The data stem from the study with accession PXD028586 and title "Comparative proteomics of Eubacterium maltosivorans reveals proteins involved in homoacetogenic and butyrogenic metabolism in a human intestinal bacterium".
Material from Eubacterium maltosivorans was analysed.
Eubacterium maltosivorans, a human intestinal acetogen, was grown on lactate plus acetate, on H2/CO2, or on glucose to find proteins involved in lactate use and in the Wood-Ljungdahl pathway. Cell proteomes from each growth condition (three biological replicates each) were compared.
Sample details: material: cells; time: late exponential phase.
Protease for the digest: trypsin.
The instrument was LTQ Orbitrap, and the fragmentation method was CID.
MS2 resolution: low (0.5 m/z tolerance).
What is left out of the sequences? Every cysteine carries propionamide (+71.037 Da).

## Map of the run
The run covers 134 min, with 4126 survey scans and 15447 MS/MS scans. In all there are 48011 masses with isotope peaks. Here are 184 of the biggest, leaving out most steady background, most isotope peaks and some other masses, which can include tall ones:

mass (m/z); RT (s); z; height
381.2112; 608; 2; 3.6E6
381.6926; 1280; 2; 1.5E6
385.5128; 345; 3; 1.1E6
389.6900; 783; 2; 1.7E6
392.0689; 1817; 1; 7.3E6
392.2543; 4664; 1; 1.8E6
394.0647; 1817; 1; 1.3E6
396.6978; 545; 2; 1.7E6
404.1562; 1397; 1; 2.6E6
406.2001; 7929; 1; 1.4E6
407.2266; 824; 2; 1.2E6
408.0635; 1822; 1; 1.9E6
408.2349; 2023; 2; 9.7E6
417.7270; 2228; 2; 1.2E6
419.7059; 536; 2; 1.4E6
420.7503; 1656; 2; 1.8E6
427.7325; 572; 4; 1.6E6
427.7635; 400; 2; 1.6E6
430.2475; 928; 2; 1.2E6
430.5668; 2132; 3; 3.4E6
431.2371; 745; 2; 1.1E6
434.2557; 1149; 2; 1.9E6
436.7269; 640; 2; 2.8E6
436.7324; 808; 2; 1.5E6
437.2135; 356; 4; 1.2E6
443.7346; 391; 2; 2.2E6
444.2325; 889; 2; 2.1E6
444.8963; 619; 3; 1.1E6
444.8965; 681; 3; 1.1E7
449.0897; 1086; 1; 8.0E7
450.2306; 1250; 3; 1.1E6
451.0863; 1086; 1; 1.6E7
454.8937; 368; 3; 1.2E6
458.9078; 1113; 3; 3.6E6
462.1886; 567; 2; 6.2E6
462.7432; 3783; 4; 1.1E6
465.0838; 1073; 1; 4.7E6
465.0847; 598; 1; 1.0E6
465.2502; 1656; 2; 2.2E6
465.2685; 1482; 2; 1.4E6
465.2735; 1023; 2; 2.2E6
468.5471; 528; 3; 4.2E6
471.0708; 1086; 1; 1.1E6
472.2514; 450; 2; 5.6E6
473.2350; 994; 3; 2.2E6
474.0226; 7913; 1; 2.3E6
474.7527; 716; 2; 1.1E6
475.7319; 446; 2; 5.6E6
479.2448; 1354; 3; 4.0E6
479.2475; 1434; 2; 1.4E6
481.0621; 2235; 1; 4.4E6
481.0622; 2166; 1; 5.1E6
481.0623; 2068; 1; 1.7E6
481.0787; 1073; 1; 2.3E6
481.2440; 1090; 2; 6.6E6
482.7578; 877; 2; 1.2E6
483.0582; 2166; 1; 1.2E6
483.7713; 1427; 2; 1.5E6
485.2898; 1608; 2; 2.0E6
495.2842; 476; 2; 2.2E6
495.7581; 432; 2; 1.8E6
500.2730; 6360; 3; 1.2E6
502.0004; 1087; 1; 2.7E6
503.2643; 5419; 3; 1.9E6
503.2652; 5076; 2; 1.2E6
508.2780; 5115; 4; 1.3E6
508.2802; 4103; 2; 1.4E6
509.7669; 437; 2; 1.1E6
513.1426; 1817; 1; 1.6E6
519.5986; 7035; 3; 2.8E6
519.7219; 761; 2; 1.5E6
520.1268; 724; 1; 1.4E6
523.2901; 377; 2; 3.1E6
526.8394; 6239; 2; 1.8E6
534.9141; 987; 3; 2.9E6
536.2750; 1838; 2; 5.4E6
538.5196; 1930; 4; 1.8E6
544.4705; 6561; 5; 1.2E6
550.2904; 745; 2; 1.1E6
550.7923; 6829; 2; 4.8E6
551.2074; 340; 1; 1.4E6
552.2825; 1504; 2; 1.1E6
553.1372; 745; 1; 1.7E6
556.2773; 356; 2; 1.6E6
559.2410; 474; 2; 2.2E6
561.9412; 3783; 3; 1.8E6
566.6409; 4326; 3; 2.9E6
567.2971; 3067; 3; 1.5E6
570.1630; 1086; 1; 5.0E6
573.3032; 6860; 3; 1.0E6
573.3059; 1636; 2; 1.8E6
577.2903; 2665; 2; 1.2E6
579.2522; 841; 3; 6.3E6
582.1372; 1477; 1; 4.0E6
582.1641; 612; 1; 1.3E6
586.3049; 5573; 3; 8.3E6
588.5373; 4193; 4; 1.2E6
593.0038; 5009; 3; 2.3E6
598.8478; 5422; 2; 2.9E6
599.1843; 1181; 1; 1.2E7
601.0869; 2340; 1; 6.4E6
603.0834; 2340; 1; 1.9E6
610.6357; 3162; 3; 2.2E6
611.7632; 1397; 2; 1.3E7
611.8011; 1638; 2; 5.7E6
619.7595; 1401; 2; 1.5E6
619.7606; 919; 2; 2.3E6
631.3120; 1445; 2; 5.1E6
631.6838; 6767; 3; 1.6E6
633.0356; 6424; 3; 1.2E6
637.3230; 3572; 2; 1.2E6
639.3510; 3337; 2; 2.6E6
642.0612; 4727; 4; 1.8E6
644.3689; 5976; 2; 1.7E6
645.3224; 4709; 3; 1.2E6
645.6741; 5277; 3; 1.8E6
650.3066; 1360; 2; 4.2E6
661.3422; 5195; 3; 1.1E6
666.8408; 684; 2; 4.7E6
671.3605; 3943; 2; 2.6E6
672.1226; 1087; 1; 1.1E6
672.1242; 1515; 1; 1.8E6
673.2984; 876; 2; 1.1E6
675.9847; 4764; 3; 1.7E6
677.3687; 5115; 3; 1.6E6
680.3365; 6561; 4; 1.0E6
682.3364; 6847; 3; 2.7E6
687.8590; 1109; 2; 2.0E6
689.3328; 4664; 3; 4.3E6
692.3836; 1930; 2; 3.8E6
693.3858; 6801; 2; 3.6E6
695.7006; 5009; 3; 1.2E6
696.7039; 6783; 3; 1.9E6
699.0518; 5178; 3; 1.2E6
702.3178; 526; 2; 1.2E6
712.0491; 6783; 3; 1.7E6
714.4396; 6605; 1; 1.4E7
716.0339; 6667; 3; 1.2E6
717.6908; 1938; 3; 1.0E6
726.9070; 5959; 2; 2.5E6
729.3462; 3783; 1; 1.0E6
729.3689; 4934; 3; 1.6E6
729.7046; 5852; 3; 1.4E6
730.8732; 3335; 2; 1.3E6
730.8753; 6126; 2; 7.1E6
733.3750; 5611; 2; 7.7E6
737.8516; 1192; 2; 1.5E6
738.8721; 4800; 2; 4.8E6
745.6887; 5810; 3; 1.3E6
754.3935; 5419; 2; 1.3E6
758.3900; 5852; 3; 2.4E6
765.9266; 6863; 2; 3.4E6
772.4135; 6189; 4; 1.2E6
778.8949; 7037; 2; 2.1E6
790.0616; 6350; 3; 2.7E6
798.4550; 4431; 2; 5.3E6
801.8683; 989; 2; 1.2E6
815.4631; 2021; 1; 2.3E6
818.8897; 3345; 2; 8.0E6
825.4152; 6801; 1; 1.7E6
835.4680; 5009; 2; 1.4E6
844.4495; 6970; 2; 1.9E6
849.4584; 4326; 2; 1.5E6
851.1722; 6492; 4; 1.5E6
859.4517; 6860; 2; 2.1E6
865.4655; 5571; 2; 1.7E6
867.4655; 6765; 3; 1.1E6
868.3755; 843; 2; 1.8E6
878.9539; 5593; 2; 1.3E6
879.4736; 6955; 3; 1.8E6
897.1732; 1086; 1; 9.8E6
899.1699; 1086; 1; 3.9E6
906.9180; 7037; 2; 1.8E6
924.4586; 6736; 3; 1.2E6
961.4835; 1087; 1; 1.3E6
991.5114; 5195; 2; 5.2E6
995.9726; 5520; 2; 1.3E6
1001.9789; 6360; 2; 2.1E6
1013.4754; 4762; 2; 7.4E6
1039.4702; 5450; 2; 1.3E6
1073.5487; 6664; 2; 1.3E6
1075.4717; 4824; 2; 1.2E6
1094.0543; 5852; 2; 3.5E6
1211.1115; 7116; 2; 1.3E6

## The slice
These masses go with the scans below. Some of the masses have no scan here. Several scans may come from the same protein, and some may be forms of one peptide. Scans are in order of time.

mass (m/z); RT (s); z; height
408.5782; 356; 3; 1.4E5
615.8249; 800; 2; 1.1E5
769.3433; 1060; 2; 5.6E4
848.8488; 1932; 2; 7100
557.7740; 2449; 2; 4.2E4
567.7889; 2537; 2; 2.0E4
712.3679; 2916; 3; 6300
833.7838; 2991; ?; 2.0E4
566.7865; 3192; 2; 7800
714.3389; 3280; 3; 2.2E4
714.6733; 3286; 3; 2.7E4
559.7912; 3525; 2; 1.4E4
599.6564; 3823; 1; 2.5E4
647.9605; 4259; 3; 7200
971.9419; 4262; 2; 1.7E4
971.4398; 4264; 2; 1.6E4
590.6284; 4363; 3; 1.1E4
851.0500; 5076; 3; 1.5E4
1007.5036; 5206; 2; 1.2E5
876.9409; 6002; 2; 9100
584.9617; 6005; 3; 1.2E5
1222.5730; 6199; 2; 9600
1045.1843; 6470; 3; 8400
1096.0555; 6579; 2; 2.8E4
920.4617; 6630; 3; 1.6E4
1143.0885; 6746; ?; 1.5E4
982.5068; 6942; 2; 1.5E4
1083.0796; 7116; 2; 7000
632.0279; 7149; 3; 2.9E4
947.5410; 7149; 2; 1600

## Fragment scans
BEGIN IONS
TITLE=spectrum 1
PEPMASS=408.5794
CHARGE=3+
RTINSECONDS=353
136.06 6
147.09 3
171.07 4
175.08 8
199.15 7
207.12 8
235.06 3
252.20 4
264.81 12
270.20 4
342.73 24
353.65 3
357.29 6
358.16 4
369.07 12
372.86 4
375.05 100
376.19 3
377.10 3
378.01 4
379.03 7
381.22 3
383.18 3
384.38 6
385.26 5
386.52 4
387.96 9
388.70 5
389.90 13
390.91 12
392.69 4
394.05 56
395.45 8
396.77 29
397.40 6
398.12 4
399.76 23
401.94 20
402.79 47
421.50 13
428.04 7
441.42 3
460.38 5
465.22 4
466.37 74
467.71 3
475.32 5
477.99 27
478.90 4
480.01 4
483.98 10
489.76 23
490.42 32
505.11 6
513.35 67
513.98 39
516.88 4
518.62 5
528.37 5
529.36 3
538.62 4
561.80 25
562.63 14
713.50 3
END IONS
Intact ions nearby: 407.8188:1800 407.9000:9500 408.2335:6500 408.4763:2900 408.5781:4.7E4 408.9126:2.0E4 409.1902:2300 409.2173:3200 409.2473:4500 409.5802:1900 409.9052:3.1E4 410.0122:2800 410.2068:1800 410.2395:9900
Best match: TPALKANPQKR
Assignment confidence: 0.99
Protein: Small ribosomal subunit protein uS12 (rpsL, A0A4P9CAM2)
Peaks accounted for: 175.08 [y1], 528.37 [y4], 264.81 [y4^2], 713.50 [y6], 357.29 [y6^2], 421.50 [y7^2], 477.99 [y8^2], 513.35 [y9^2], 342.73 [y9^3], 561.80 [y10^2], 375.05 [y10^3], 199.15 [b2], 270.20 [b3], 383.18 [b4], 171.07 [a2], 402.79 [p-H2O^3]

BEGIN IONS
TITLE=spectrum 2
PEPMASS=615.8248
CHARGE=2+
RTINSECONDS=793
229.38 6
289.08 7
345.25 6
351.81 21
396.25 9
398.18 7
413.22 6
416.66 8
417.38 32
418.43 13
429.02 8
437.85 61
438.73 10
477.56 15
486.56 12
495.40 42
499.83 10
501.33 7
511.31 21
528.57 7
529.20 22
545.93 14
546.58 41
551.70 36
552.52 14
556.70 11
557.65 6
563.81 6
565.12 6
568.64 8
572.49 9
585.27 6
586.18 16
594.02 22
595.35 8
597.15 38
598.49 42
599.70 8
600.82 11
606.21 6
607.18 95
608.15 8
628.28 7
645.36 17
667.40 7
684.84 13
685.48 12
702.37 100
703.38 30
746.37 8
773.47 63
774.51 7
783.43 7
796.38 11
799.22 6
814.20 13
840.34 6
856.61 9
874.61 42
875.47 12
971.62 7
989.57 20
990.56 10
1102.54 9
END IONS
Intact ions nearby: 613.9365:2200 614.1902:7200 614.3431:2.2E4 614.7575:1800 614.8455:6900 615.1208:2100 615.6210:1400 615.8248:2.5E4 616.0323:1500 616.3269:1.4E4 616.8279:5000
Best match: GALDTAGVENRK
Assignment confidence: 0.99
Protein: Small ribosomal subunit protein uS12 (rpsL, A0A4P9CAM2)
Peaks accounted for: 417.38 [y3], 546.58 [y4], 645.36 [y5], 702.37 [y6], 351.81 [y6^2], 773.47 [y7], 874.61 [y8], 437.85 [y8^2], 989.57 [y9], 495.40 [y9^2], 1102.54 [y10], 551.70 [y10^2], 529.20 [b6], 586.18 [b7], 685.48 [b8], 814.20 [b9], 628.28 [y5-NH3], 971.62 [y9-H2O], 511.31 [b6-H2O], 667.40 [b8-H2O], 796.38 [b9-H2O], 501.33 [a6], 607.18 [p-H2O^2], 418.43 [y3 isotope], 703.38 [y6 isotope], 774.51 [y7 isotope], 875.47 [y8 isotope], 990.56 [y9 isotope]

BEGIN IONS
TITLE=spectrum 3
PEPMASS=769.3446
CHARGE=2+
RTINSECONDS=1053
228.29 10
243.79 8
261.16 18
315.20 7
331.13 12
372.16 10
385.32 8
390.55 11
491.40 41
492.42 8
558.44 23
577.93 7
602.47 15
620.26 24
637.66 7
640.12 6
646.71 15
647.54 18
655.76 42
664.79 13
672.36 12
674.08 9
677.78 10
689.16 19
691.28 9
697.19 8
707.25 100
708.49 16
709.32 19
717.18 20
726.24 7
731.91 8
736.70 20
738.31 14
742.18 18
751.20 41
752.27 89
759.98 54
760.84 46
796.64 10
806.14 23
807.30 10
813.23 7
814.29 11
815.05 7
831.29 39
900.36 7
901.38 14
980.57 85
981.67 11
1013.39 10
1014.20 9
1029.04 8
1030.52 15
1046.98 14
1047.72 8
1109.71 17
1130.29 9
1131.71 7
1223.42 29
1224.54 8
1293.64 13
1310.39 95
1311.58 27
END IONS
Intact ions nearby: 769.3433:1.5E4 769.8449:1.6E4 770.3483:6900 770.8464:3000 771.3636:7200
Best match: NLSNECVSETENK
Assignment confidence: 0.99
Protein: Isoleucine--tRNA ligase (ileS, A0A4P9CAJ8)
Peaks accounted for: 261.16 [y2], 491.40 [y4], 620.26 [y5], 707.25 [y6], 806.14 [y7], 980.57 [y8], 1223.42 [y10], 1310.39 [y11], 655.76 [y11^2], 228.29 [b2], 315.20 [b3], 558.44 [b5], 831.29 [b7], 372.16 [y3-H2O], 813.23 [b7-H2O], 814.29 [b7-NH3], 900.36 [b8-H2O], 901.38 [b8-NH3], 1030.52 [b9-NH3], 759.98 [p-H2O^2], 492.42 [y4 isotope], 807.30 [y7 isotope], 981.67 [y8 isotope], 1224.54 [y10 isotope], 1311.58 [y11 isotope]

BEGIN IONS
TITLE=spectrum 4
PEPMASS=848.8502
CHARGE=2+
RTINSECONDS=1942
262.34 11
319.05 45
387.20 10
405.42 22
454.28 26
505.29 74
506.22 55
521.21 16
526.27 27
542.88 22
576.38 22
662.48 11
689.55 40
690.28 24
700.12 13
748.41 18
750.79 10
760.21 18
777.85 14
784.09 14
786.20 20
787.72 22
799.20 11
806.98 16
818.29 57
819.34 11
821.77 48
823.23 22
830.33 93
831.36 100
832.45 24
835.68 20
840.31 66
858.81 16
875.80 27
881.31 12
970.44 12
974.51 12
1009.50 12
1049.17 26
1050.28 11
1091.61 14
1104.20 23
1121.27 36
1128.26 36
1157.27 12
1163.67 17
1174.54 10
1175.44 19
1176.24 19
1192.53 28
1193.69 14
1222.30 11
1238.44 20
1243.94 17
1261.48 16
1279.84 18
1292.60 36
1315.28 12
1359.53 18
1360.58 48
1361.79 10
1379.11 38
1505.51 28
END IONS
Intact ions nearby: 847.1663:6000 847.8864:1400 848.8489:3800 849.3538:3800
Best match: CDDENCGELASVGSR
Assignment confidence: 0.99
Protein: Isoleucine--tRNA ligase (ileS, A0A4P9CAJ8)
Peaks accounted for: 319.05 [y3], 505.29 [y5], 576.38 [y6], 689.55 [y7], 818.29 [y8], 1163.67 [y11], 1292.60 [y12], 1121.27 [b9], 1192.53 [b10], 387.20 [b3-H2O], 1174.54 [b10-H2O], 1175.44 [b10-NH3], 1261.48 [b11-H2O], 1360.58 [b12-H2O], 1505.51 [b14-NH3 or y14-NH3], 840.31 [p-H2O^2], 819.34 [y8 isotope], 1193.69 [b10 isotope]

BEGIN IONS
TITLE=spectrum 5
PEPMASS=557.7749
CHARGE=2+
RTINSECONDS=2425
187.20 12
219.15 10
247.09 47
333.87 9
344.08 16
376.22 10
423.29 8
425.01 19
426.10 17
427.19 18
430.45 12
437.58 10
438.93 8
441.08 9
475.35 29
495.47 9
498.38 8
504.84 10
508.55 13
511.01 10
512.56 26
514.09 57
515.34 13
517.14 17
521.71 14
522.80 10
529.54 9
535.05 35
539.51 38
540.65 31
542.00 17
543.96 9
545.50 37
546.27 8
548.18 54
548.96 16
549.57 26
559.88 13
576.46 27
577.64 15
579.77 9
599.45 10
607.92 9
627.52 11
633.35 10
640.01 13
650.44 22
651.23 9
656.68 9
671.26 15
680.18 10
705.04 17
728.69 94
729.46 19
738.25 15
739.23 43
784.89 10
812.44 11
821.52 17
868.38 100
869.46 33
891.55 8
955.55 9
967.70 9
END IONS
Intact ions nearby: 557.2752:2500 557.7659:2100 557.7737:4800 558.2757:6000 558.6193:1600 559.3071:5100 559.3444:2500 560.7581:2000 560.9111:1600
Best match: VFEYTGDGVK
Assignment confidence: 0.99
Protein: Aconitate hydratase (CPZ25_009785, A0A4P9C822)
Peaks accounted for: 475.35 [y5], 576.46 [y6], 739.23 [y7], 868.38 [y8], 508.55 [y9^2], 247.09 [b2], 376.22 [b3], 539.51 [b4], 812.44 [b7], 219.15 [a2]

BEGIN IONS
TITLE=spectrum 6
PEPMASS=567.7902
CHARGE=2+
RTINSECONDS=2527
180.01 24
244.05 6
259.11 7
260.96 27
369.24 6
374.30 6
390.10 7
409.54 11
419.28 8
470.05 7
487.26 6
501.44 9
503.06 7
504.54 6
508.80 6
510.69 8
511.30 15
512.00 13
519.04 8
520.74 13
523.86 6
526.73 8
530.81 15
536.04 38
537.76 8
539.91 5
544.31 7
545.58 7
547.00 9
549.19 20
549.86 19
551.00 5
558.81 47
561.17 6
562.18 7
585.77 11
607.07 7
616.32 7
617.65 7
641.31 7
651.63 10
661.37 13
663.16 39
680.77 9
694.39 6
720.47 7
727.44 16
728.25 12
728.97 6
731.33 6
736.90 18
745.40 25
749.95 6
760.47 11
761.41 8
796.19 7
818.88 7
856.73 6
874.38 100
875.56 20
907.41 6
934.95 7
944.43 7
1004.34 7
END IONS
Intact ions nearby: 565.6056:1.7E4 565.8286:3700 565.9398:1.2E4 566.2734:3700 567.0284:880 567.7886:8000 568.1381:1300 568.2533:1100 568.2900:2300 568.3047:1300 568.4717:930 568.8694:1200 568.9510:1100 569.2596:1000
Best match: LM(+15.99)EEELNIK
Assignment confidence: 0.99
Protein: Isoleucine--tRNA ligase (ileS, A0A4P9CAJ8)
Peaks accounted for: 374.30 [y3], 487.26 [y4], 616.32 [y5], 745.40 [y6], 874.38 [y7], 511.30 [y8^2], 260.96 [b2], 390.10 [b3], 519.04 [b4], 727.44 [y6-H2O], 1004.34 [y8-NH3], 558.81 [p-H2O^2], 875.56 [y7 isotope]

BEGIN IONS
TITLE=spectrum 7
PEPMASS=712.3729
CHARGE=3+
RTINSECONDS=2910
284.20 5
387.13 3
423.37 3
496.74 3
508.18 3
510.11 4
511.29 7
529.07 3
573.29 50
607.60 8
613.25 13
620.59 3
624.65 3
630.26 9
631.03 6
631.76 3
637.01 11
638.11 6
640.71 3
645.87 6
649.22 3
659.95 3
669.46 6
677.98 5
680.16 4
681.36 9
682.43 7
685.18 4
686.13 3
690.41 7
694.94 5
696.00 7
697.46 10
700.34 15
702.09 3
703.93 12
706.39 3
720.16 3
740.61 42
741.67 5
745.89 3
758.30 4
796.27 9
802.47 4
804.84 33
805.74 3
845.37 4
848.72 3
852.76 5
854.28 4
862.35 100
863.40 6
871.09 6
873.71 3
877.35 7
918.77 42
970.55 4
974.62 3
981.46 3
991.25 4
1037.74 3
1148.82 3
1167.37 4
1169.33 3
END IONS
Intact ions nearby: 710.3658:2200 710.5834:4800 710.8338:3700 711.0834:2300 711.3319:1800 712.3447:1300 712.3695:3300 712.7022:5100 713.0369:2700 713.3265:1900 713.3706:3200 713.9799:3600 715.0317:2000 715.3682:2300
Best match: EAVIDQGYDPSYGARPLKR
Assignment confidence: 0.90
Protein: Chaperone protein ClpB (clpB, A0A4P9C3N4)
Peaks accounted for: 669.46 [y5], 573.29 [y10^2], 630.26 [y11^2], 804.84 [y14^2], 862.35 [y15^2], 918.77 [y16^2], 796.27 [y14-NH3^2], 740.61 [y6 or y13^2]

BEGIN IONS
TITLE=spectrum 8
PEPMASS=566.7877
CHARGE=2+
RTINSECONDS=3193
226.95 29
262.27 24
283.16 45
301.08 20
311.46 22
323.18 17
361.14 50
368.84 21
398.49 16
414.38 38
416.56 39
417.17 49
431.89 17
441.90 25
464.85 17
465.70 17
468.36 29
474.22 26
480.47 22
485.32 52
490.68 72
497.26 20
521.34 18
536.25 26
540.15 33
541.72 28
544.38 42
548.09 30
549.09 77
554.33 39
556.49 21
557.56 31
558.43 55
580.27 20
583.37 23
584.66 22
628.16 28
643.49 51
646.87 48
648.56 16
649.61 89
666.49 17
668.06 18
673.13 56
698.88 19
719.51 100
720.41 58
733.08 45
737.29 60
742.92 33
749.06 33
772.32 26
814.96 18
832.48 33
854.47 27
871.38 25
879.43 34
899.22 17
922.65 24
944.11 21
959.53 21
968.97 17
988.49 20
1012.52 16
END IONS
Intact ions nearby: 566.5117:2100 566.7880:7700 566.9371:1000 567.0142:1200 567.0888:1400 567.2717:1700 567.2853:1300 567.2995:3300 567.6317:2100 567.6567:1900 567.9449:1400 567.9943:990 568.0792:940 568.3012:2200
Best match: SCVIPSNVDK
Assignment confidence: 0.90
Protein: N(6)-L-threonylcarbamoyladenine synthase (CPZ25_019280, A0A4P9CCJ5)
Peaks accounted for: 474.22 [b4], 262.27 [y2 or b2], 361.14 [y3 or b3], 772.32 [b7 or y7], 854.47 [b8-NH3 or y8-NH3], 871.38 [b8 or y8], 557.56 [p-H2O^2]

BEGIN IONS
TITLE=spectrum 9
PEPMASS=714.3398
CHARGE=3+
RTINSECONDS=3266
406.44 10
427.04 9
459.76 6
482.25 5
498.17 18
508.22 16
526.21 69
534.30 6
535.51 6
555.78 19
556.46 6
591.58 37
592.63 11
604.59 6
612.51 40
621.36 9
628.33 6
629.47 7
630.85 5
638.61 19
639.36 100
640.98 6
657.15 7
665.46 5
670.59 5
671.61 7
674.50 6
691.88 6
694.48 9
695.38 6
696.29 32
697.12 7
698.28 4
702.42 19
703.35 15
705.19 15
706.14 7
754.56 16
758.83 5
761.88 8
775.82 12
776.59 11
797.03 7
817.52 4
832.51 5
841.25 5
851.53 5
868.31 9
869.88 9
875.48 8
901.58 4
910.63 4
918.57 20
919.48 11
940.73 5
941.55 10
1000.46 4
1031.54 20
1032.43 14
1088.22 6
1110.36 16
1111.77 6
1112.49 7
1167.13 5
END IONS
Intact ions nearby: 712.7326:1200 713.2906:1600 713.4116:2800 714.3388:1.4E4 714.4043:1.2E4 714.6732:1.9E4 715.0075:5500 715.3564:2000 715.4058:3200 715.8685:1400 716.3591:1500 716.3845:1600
Best match: AKDNDGGFIIGGQNYGQGSSR
Assignment confidence: 0.90
Protein: Aconitate hydratase (CPZ25_009785, A0A4P9C822)
Peaks accounted for: 406.44 [y4], 534.30 [y5], 591.58 [y6], 754.56 [y7], 555.78 [y11^2], 612.51 [y12^2], 918.57 [b9], 1031.54 [b10], 694.48 [b14^2], 775.82 [b15^2], 940.73 [b19^2], 851.53 [y8-NH3], 526.21 [b5-H2O], 901.58 [b9-NH3], 868.31 [y8 or b17^2], 592.63 [y6 isotope], 919.48 [b9 isotope], 1032.43 [b10 isotope]

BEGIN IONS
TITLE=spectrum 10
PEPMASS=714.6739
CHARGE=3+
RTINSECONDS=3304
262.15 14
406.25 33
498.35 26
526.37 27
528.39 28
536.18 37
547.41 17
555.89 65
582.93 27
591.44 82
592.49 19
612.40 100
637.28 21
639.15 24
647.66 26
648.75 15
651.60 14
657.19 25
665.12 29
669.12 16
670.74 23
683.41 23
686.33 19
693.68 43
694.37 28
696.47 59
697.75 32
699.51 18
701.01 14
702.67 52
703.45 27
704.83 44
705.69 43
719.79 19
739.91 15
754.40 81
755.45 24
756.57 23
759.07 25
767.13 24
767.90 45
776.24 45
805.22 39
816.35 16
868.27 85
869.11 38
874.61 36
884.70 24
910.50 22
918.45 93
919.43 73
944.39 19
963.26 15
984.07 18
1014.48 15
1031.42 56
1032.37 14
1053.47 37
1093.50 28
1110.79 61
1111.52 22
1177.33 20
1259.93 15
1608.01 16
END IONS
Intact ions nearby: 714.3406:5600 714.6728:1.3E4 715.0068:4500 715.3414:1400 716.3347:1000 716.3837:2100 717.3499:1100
Best match: AKDNDGGFIIGGQNYGQGSSR with an M+1 precursor
Assignment confidence: 0.99
Protein: Aconitate hydratase (CPZ25_009785, A0A4P9C822)
Peaks accounted for: 262.15 [y2], 406.25 [y4], 591.44 [y6], 754.40 [y7], 868.27 [y8], 1053.47 [y10], 555.89 [y11^2], 612.40 [y12^2], 669.12 [y13^2], 805.22 [b8], 918.45 [b9], 1031.42 [b10], 637.28 [b13^2], 694.37 [b14^2], 776.24 [b15^2], 1608.01 [b16], 984.07 [b20^2], 1093.50 [y11-NH3], 526.37 [b5-H2O], 767.13 [b15-H2O^2], 592.49 [y6 isotope], 755.45 [y7 isotope], 869.11 [y8 isotope], 1032.37 [b10 isotope]

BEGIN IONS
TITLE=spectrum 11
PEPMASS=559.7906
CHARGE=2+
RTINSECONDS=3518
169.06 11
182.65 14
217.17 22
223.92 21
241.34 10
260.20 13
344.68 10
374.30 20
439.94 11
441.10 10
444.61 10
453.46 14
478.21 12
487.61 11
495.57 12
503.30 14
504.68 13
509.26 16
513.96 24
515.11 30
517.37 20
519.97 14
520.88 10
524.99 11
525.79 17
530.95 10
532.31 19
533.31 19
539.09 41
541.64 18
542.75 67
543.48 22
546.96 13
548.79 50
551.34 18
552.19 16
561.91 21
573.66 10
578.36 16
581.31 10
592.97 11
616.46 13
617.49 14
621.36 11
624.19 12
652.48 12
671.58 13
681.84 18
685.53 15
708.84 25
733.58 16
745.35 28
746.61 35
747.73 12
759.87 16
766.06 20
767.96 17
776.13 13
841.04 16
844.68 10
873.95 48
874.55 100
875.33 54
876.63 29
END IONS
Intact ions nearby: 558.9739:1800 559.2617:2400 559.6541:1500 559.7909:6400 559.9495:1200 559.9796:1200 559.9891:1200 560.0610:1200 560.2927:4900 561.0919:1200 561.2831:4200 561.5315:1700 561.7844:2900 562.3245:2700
Best match: LMEEELNIK
Assignment confidence: 0.90
Protein: Isoleucine--tRNA ligase (ileS, A0A4P9CAJ8)
Peaks accounted for: 260.20 [y2], 616.46 [y5], 874.55 [y7], 217.17 [a2], 374.30 [y3 or b3], 503.30 [b4 or y8^2], 745.35 [y6 or b6]

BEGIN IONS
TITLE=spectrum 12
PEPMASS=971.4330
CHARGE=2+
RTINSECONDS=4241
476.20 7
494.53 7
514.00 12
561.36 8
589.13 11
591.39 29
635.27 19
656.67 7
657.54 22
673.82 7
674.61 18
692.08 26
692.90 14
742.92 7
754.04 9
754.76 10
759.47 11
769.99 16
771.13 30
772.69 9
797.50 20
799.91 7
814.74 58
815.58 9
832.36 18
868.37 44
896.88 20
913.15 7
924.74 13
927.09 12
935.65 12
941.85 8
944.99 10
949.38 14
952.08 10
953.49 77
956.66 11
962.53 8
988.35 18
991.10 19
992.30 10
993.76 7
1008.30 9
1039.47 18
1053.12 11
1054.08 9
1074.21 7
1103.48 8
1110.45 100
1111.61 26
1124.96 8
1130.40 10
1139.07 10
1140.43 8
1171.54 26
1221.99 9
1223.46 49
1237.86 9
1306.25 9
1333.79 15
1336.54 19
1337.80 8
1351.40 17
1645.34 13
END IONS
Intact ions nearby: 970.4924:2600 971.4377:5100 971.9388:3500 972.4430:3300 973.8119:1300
Best match: DNDGGFIIGGQNYGQGSSR
Assignment confidence: 0.90
Protein: Aconitate hydratase (CPZ25_009785, A0A4P9C822)
Peaks accounted for: 591.39 [y6], 868.37 [y8], 1110.45 [y11], 1223.46 [y12], 1336.54 [y13], 771.13 [y15^2], 832.36 [b8], 1074.21 [b11], 1351.40 [b13], 589.13 [b6-NH3], 1171.54 [b12-NH3], 962.53 [p-H2O^2], 1111.61 [y11 isotope]

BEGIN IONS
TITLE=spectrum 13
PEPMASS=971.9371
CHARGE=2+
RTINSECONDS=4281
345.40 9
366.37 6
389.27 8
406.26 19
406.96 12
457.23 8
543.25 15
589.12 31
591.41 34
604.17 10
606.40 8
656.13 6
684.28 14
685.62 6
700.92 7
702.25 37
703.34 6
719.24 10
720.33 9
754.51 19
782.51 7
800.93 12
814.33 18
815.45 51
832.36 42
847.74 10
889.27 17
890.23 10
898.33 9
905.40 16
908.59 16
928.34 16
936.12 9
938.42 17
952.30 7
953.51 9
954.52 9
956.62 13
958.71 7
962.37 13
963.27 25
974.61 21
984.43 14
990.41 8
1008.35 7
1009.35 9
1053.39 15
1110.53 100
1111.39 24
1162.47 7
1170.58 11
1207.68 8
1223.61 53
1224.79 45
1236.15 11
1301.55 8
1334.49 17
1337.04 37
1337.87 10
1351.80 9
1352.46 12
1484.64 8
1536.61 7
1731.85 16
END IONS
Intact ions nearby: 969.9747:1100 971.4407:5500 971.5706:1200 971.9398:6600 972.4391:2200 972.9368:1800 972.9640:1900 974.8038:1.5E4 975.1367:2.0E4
Best match: DNDGGFIIGGQNYGQGSSR with an M+1 precursor
Assignment confidence: 0.90
Protein: Aconitate hydratase (CPZ25_009785, A0A4P9C822)
Peaks accounted for: 406.26 [y4], 591.41 [y6], 754.51 [y7], 1053.39 [y10], 1110.53 [y11], 1223.61 [y12], 1337.04 [y13], 606.40 [b6], 719.24 [b7], 832.36 [b8], 889.27 [b9], 1351.80 [b13], 1536.61 [b15], 389.27 [y4-NH3], 589.12 [b6-NH3], 702.25 [b7-NH3], 814.33 [b8-H2O], 815.45 [b8-NH3], 928.34 [b10-H2O], 1170.58 [b12-H2O], 1334.49 [b13-NH3], 962.37 [p-H2O^2], 963.27 [p-NH3^2], 703.34 [b7-NH3 isotope], 890.23 [b9 isotope], 1111.39 [y11 isotope], 1224.79 [y12 isotope], 1337.87 [y13 isotope]

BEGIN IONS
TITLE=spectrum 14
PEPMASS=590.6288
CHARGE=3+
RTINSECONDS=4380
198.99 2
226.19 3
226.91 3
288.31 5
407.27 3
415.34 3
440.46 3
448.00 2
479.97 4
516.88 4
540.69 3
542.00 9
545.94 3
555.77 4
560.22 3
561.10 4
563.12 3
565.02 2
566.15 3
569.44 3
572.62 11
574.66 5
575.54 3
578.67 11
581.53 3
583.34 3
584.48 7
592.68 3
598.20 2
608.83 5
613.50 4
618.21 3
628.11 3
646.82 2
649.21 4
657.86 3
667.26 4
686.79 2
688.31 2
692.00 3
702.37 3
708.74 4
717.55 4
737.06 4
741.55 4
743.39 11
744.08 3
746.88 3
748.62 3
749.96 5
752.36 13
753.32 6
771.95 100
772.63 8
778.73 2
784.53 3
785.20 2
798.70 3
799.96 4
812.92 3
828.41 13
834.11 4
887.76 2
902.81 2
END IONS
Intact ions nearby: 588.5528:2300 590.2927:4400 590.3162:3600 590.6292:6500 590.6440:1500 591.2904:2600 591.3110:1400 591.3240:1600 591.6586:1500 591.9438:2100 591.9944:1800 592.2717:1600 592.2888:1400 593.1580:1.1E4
Best match: LLGDDYEIIEEM(+15.99)KGK with an M+1 precursor
Assignment confidence: 0.50
Protein: Isoleucine--tRNA ligase (ileS, A0A4P9CAJ8), if the peptide is right
Peaks accounted for: 743.39 [y12^2], 771.95 [y13^2], 828.41 [y14^2], 572.62 [b10-H2O^2]

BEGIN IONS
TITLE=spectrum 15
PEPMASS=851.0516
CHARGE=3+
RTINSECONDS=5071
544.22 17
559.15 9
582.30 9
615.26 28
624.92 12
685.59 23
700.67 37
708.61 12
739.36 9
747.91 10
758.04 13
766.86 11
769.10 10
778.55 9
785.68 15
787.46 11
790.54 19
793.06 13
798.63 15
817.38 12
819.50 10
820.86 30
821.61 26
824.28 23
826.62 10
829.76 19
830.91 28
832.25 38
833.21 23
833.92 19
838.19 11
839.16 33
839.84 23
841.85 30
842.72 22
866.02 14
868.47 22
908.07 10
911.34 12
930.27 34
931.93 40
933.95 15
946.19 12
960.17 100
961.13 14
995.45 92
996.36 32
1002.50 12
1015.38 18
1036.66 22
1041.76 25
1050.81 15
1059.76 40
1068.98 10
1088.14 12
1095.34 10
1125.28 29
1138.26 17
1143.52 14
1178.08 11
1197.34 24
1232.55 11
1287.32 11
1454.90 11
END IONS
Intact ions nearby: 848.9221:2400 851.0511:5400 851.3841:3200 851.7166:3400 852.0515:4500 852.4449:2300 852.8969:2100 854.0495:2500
Best match: GTSGMQAGNYEMNHAMSVPDIVNK
Assignment confidence: 0.90
Protein: Endolytic murein transglycosylase (mltG, A0A4P9C7S5)
Peaks accounted for: 1002.50 [y9], 793.06 [y14^2], 931.93 [y16^2], 960.17 [y17^2], 995.45 [y18^2], 1059.76 [y19^2], 1125.28 [y20^2], 1197.34 [y22^2], 798.63 [y22^3], 832.25 [y23^3], 933.95 [b18^2], 544.22 [b6-H2O], 615.26 [b7-H2O]

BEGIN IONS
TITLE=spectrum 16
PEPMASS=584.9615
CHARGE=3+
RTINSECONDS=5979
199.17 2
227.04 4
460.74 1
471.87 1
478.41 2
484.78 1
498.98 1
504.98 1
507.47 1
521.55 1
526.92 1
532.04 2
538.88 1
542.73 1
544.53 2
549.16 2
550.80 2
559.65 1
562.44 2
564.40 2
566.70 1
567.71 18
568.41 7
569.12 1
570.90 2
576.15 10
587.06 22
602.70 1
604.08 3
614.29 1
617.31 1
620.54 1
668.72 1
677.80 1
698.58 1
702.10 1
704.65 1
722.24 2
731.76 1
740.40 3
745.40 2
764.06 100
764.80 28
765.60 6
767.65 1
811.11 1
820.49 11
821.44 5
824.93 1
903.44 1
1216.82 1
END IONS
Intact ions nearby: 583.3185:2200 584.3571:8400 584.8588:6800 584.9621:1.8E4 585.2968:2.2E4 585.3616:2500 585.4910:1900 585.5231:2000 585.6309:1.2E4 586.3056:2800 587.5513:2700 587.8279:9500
Best match: LLGDDYEIIEEMKGK
Assignment confidence: 0.90
Protein: Isoleucine--tRNA ligase (ileS, A0A4P9CAJ8)
Peaks accounted for: 764.06 [y13^2], 820.49 [y14^2], 227.04 [b2], 199.17 [a2]

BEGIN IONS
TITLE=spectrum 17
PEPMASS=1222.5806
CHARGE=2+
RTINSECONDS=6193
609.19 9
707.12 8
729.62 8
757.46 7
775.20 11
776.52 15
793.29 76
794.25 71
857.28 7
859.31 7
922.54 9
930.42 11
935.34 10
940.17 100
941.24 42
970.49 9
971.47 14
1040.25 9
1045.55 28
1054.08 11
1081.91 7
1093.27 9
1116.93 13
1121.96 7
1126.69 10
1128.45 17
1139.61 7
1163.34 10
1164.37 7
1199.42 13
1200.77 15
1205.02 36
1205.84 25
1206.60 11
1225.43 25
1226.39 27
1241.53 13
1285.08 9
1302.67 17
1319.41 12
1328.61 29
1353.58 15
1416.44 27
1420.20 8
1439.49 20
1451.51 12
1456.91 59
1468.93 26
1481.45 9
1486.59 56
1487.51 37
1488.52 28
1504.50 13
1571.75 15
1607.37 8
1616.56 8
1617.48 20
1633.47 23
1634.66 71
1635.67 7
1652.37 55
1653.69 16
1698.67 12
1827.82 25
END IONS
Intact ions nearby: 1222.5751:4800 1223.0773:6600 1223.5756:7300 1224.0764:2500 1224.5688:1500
Best match: ATVTNMGAELGATTSVFPSDDMTK
Assignment confidence: 0.90
Protein: Aconitate hydratase (CPZ25_009785, A0A4P9C822)
Peaks accounted for: 609.19 [y5], 793.29 [y7], 940.17 [y8], 1126.69 [y10], 1328.61 [y12], 1456.91 [y14], 1698.67 [y16], 1045.55 [b11], 857.28 [b9-H2O], 970.49 [b10-H2O], 971.47 [b10-NH3], 1486.59 [b16-H2O], 941.24 [y8 isotope], 1487.51 [b16-H2O isotope]

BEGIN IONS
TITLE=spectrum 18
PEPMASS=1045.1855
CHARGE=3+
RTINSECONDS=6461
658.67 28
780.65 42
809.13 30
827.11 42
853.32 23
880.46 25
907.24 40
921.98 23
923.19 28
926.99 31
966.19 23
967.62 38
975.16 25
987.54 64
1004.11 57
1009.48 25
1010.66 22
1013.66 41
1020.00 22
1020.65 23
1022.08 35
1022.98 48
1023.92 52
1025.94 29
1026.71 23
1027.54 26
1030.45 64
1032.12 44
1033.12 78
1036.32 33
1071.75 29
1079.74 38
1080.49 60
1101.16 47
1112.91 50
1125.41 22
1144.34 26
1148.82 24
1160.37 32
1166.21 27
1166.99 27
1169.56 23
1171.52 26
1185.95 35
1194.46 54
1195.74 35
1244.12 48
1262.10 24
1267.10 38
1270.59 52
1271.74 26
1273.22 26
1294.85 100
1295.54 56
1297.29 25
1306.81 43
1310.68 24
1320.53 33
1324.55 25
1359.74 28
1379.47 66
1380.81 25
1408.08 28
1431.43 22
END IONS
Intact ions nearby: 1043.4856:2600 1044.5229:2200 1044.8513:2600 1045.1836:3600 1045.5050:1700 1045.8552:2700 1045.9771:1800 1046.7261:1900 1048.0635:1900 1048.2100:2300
Best match: ETLAESITKGEGNLEACTLN(+0.98)GHEAAFGVAK with an M+1 precursor
Assignment confidence: 0.70
Next best: ETLAESITKGEGNLEACTLNGHEAAFGVAK with an M+2 precursor 0.10
Deamidation and a 13C precursor both add about 1 Da.
Protein: Isoleucine--tRNA ligase (ileS, A0A4P9CAJ8), if the peptide is right
Peaks accounted for under the best match: 987.54 [y19^2], 1080.49 [y21^2], 1295.54 [y25^2], 1359.74 [y26^2], 1030.45 [b10], 1171.52 [b22^2], 1306.81 [b25^2], 1262.10 [b24-H2O^2], 658.67 [y13^2 or y19^3]

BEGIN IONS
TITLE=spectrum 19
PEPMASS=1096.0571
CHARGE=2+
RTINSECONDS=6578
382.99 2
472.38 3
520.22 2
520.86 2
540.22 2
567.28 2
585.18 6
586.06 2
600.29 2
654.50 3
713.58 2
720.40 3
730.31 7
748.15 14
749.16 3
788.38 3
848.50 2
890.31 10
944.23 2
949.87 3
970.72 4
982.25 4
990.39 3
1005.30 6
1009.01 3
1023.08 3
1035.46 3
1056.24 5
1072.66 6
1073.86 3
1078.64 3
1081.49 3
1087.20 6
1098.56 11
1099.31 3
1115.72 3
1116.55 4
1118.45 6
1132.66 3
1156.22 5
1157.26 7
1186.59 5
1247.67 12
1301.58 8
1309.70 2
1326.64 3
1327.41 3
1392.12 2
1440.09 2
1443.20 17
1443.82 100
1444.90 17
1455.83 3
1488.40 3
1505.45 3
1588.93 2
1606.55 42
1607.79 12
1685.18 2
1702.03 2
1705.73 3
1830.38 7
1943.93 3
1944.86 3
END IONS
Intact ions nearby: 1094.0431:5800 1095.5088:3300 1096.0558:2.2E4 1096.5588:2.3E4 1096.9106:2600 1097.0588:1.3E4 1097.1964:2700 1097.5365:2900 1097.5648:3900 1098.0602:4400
Best match: LDAGEVYPVEIDGETIELTK
Assignment confidence: 0.99
Protein: Isoleucine--tRNA ligase (ileS, A0A4P9CAJ8)
Peaks accounted for: 890.31 [y8], 1005.30 [y9], 1118.45 [y10], 1247.67 [y11], 1443.82 [y13], 1606.55 [y14], 1705.73 [y15], 748.15 [b7], 944.23 [b9], 1186.59 [b11], 1301.58 [b12], 1943.93 [b18], 567.28 [b6-H2O], 730.31 [b7-H2O], 749.16 [b7 isotope], 1444.90 [y13 isotope]

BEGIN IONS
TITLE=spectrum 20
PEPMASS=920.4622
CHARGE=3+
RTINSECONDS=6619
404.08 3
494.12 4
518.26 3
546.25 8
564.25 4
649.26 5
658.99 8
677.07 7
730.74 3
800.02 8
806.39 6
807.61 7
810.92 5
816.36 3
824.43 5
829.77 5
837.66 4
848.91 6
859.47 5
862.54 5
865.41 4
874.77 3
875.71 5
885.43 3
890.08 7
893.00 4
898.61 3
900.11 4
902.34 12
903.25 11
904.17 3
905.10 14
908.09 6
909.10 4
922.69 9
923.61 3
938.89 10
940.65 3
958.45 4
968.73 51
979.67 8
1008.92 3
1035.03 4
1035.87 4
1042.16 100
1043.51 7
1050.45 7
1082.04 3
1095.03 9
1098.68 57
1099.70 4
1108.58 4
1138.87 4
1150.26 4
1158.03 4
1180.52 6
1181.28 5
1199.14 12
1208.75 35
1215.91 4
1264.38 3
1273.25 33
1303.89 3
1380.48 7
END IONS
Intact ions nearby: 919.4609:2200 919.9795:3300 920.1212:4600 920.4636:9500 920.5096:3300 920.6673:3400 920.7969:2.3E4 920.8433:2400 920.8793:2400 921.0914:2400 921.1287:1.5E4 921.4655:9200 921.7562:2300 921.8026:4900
Best match: TLEGYLFPDTYEIEPGSTASDVVKK
Assignment confidence: 0.90
Protein: Endolytic murein transglycosylase (mltG, A0A4P9C7S5)
Peaks accounted for: 862.54 [y16^2], 968.73 [y18^2], 1042.16 [y19^2], 1098.68 [y20^2], 1208.75 [y22^2], 1273.25 [y23^2], 564.25 [b5], 824.43 [b7], 546.25 [b5-H2O]

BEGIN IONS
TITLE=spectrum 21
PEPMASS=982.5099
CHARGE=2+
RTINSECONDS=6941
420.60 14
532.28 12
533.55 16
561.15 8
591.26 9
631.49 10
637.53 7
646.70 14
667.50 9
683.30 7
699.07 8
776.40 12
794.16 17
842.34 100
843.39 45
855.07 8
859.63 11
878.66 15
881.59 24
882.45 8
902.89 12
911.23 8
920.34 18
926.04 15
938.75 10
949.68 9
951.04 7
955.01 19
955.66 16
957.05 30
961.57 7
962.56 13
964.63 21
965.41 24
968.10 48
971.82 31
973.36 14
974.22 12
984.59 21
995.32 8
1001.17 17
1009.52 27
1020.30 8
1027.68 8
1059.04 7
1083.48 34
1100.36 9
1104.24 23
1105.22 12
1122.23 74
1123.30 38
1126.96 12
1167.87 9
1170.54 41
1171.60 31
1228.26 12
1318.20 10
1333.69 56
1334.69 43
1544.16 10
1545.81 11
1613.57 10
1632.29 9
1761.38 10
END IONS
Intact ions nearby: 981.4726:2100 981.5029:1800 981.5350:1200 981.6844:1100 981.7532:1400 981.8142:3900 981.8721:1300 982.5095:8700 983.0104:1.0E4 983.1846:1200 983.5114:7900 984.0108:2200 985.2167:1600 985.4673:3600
Best match: MLDGDVYSGAIPVLLSEGK
Assignment confidence: 0.99
Protein: Endolytic murein transglycosylase (mltG, A0A4P9C7S5)
Peaks accounted for: 842.34 [y8], 955.66 [y9], 1083.48 [y11], 1170.54 [y12], 1333.69 [y13], 667.50 [y13^2], 532.28 [b5], 794.16 [b7], 1122.23 [b11], 776.40 [b7-H2O], 920.34 [b9-H2O], 1009.52 [b10 or y10-NH3], 973.36 [p-H2O^2], 843.39 [y8 isotope], 1123.30 [b11 isotope], 1171.60 [y12 isotope], 1334.69 [y13 isotope]

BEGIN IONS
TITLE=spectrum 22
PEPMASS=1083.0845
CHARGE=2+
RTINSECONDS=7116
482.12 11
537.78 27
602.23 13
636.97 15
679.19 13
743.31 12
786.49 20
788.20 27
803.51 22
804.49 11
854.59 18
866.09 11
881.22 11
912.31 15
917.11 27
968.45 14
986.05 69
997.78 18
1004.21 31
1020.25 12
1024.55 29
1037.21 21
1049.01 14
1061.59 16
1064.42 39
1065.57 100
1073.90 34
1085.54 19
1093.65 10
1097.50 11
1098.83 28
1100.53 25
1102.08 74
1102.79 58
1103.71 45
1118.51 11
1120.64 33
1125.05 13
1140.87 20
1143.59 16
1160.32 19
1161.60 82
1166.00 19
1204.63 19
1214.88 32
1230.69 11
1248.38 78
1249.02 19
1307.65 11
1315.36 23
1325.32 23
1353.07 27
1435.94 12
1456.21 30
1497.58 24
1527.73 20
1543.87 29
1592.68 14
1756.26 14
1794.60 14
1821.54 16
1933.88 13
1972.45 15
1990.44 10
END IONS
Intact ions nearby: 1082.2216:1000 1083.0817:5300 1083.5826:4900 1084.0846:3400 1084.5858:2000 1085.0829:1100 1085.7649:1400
Best match: FIILDTTLSPELINEGYAR
Assignment confidence: 0.90
Protein: Isoleucine--tRNA ligase (ileS, A0A4P9CAJ8)
Peaks accounted for: 1064.42 [y9], 1161.60 [y10], 1248.38 [y11], 602.23 [b5], 1004.21 [b9], 1230.69 [b11], 1073.90 [p-H2O^2]

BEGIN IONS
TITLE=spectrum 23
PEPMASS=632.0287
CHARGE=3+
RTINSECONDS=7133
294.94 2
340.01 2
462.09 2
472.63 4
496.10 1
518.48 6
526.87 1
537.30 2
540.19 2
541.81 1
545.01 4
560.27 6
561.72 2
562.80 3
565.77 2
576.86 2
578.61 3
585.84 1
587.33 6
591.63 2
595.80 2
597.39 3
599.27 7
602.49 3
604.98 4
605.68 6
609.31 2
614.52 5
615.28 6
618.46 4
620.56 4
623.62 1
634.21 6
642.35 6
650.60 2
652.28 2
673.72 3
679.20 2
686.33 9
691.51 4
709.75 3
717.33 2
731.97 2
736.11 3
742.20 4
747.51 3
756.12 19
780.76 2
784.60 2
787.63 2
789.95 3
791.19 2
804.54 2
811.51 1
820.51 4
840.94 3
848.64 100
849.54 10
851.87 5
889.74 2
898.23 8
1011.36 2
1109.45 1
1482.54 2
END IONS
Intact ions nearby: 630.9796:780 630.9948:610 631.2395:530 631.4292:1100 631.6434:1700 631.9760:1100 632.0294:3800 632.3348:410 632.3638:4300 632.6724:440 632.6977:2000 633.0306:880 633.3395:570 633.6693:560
Best match: VVGQEEPIEKVVDAIIR
Assignment confidence: 0.99
Protein: Chaperone protein ClpB (clpB, A0A4P9C3N4)
Peaks accounted for: 587.33 [y5], 686.33 [y6], 578.61 [y10^2], 691.51 [y12^2], 756.12 [y13^2], 848.64 [y15^2], 898.23 [y16^2], 642.35 [b6], 604.98 [b11^2]

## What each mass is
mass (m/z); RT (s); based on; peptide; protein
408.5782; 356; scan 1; TPALKANPQKR; rpsL
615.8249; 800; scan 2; GALDTAGVENRK; rpsL
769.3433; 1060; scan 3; NLSNECVSETENK; ileS
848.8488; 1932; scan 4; CDDENCGELASVGSR; ileS
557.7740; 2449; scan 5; VFEYTGDGVK; Aconitate hydratase (A0A4P9C822)
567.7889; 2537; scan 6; LM(+15.99)EEELNIK; ileS
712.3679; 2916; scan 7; EAVIDQGYDPSYGARPLKR; clpB
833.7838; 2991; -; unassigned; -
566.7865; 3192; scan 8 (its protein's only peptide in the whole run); SCVIPSNVDK; N(6)-L-threonylcarbamoyladenine synthase (A0A4P9CCJ5) (rests on one peptide)
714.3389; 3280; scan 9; AKDNDGGFIIGGQNYGQGSSR; Aconitate hydratase (A0A4P9C822)
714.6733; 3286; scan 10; AKDNDGGFIIGGQNYGQGSSR with an M+1 precursor; Aconitate hydratase (A0A4P9C822)
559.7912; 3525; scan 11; LMEEELNIK; ileS
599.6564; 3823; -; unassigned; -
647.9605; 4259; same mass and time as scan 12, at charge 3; DNDGGFIIGGQNYGQGSSR; Aconitate hydratase (A0A4P9C822)
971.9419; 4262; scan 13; DNDGGFIIGGQNYGQGSSR with an M+1 precursor; Aconitate hydratase (A0A4P9C822)
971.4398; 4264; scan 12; DNDGGFIIGGQNYGQGSSR; Aconitate hydratase (A0A4P9C822)
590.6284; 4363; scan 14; LLGDDYEIIEEM(+15.99)KGK with an M+1 precursor (only a guess); ileS, if the peptide is right
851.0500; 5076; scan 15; GTSGMQAGNYEMNHAMSVPDIVNK; mltG
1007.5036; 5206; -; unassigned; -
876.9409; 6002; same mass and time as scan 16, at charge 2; LLGDDYEIIEEMKGK; ileS
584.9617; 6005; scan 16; LLGDDYEIIEEMKGK; ileS
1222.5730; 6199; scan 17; ATVTNMGAELGATTSVFPSDDMTK; Aconitate hydratase (A0A4P9C822)
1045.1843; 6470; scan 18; ETLAESITKGEGNLEACTLN(+0.98)GHEAAFGVAK with an M+1 precursor (uncertain); ileS, if the peptide is right
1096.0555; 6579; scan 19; LDAGEVYPVEIDGETIELTK; ileS
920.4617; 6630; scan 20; TLEGYLFPDTYEIEPGSTASDVVKK; mltG
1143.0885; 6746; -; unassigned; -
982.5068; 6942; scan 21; MLDGDVYSGAIPVLLSEGK; mltG
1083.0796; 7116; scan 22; FIILDTTLSPELINEGYAR; ileS
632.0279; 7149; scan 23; VVGQEEPIEKVVDAIIR; clpB
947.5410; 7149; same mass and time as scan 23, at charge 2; VVGQEEPIEKVVDAIIR; clpB

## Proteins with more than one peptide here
- Scans 1 and 2: 2 peptides of Small ribosomal subunit protein uS12 (rpsL, A0A4P9CAM2). These scans cover residues 21-31 and 100-111 of its 124 residues.
- Scans 3, 4, 6, 11, 16, 19 and 22: 6 peptides of Isoleucine--tRNA ligase (ileS, A0A4P9CAJ8). These scans cover residues 6-18, 264-278, 463-477, 846-854, 904-923 and 945-963 of its 1039 residues. Scans 14 and 18 may belong here too.
- Scans 5, 9, 10, 12, 13 and 17: 4 peptides of Aconitate hydratase (CPZ25_009785, A0A4P9C822). These scans cover residues 191-200, 208-231 and 515-535 of its 640 residues.
- Scans 7 and 23: 2 peptides of Chaperone protein ClpB (clpB, A0A4P9C3N4). These scans cover residues 578-594 and 811-829 of its 867 residues.
- Scans 15, 20 and 21: 3 peptides of Endolytic murein transglycosylase (mltG, A0A4P9C7S5). These scans cover residues 228-270 and 317-341 of its 493 residues.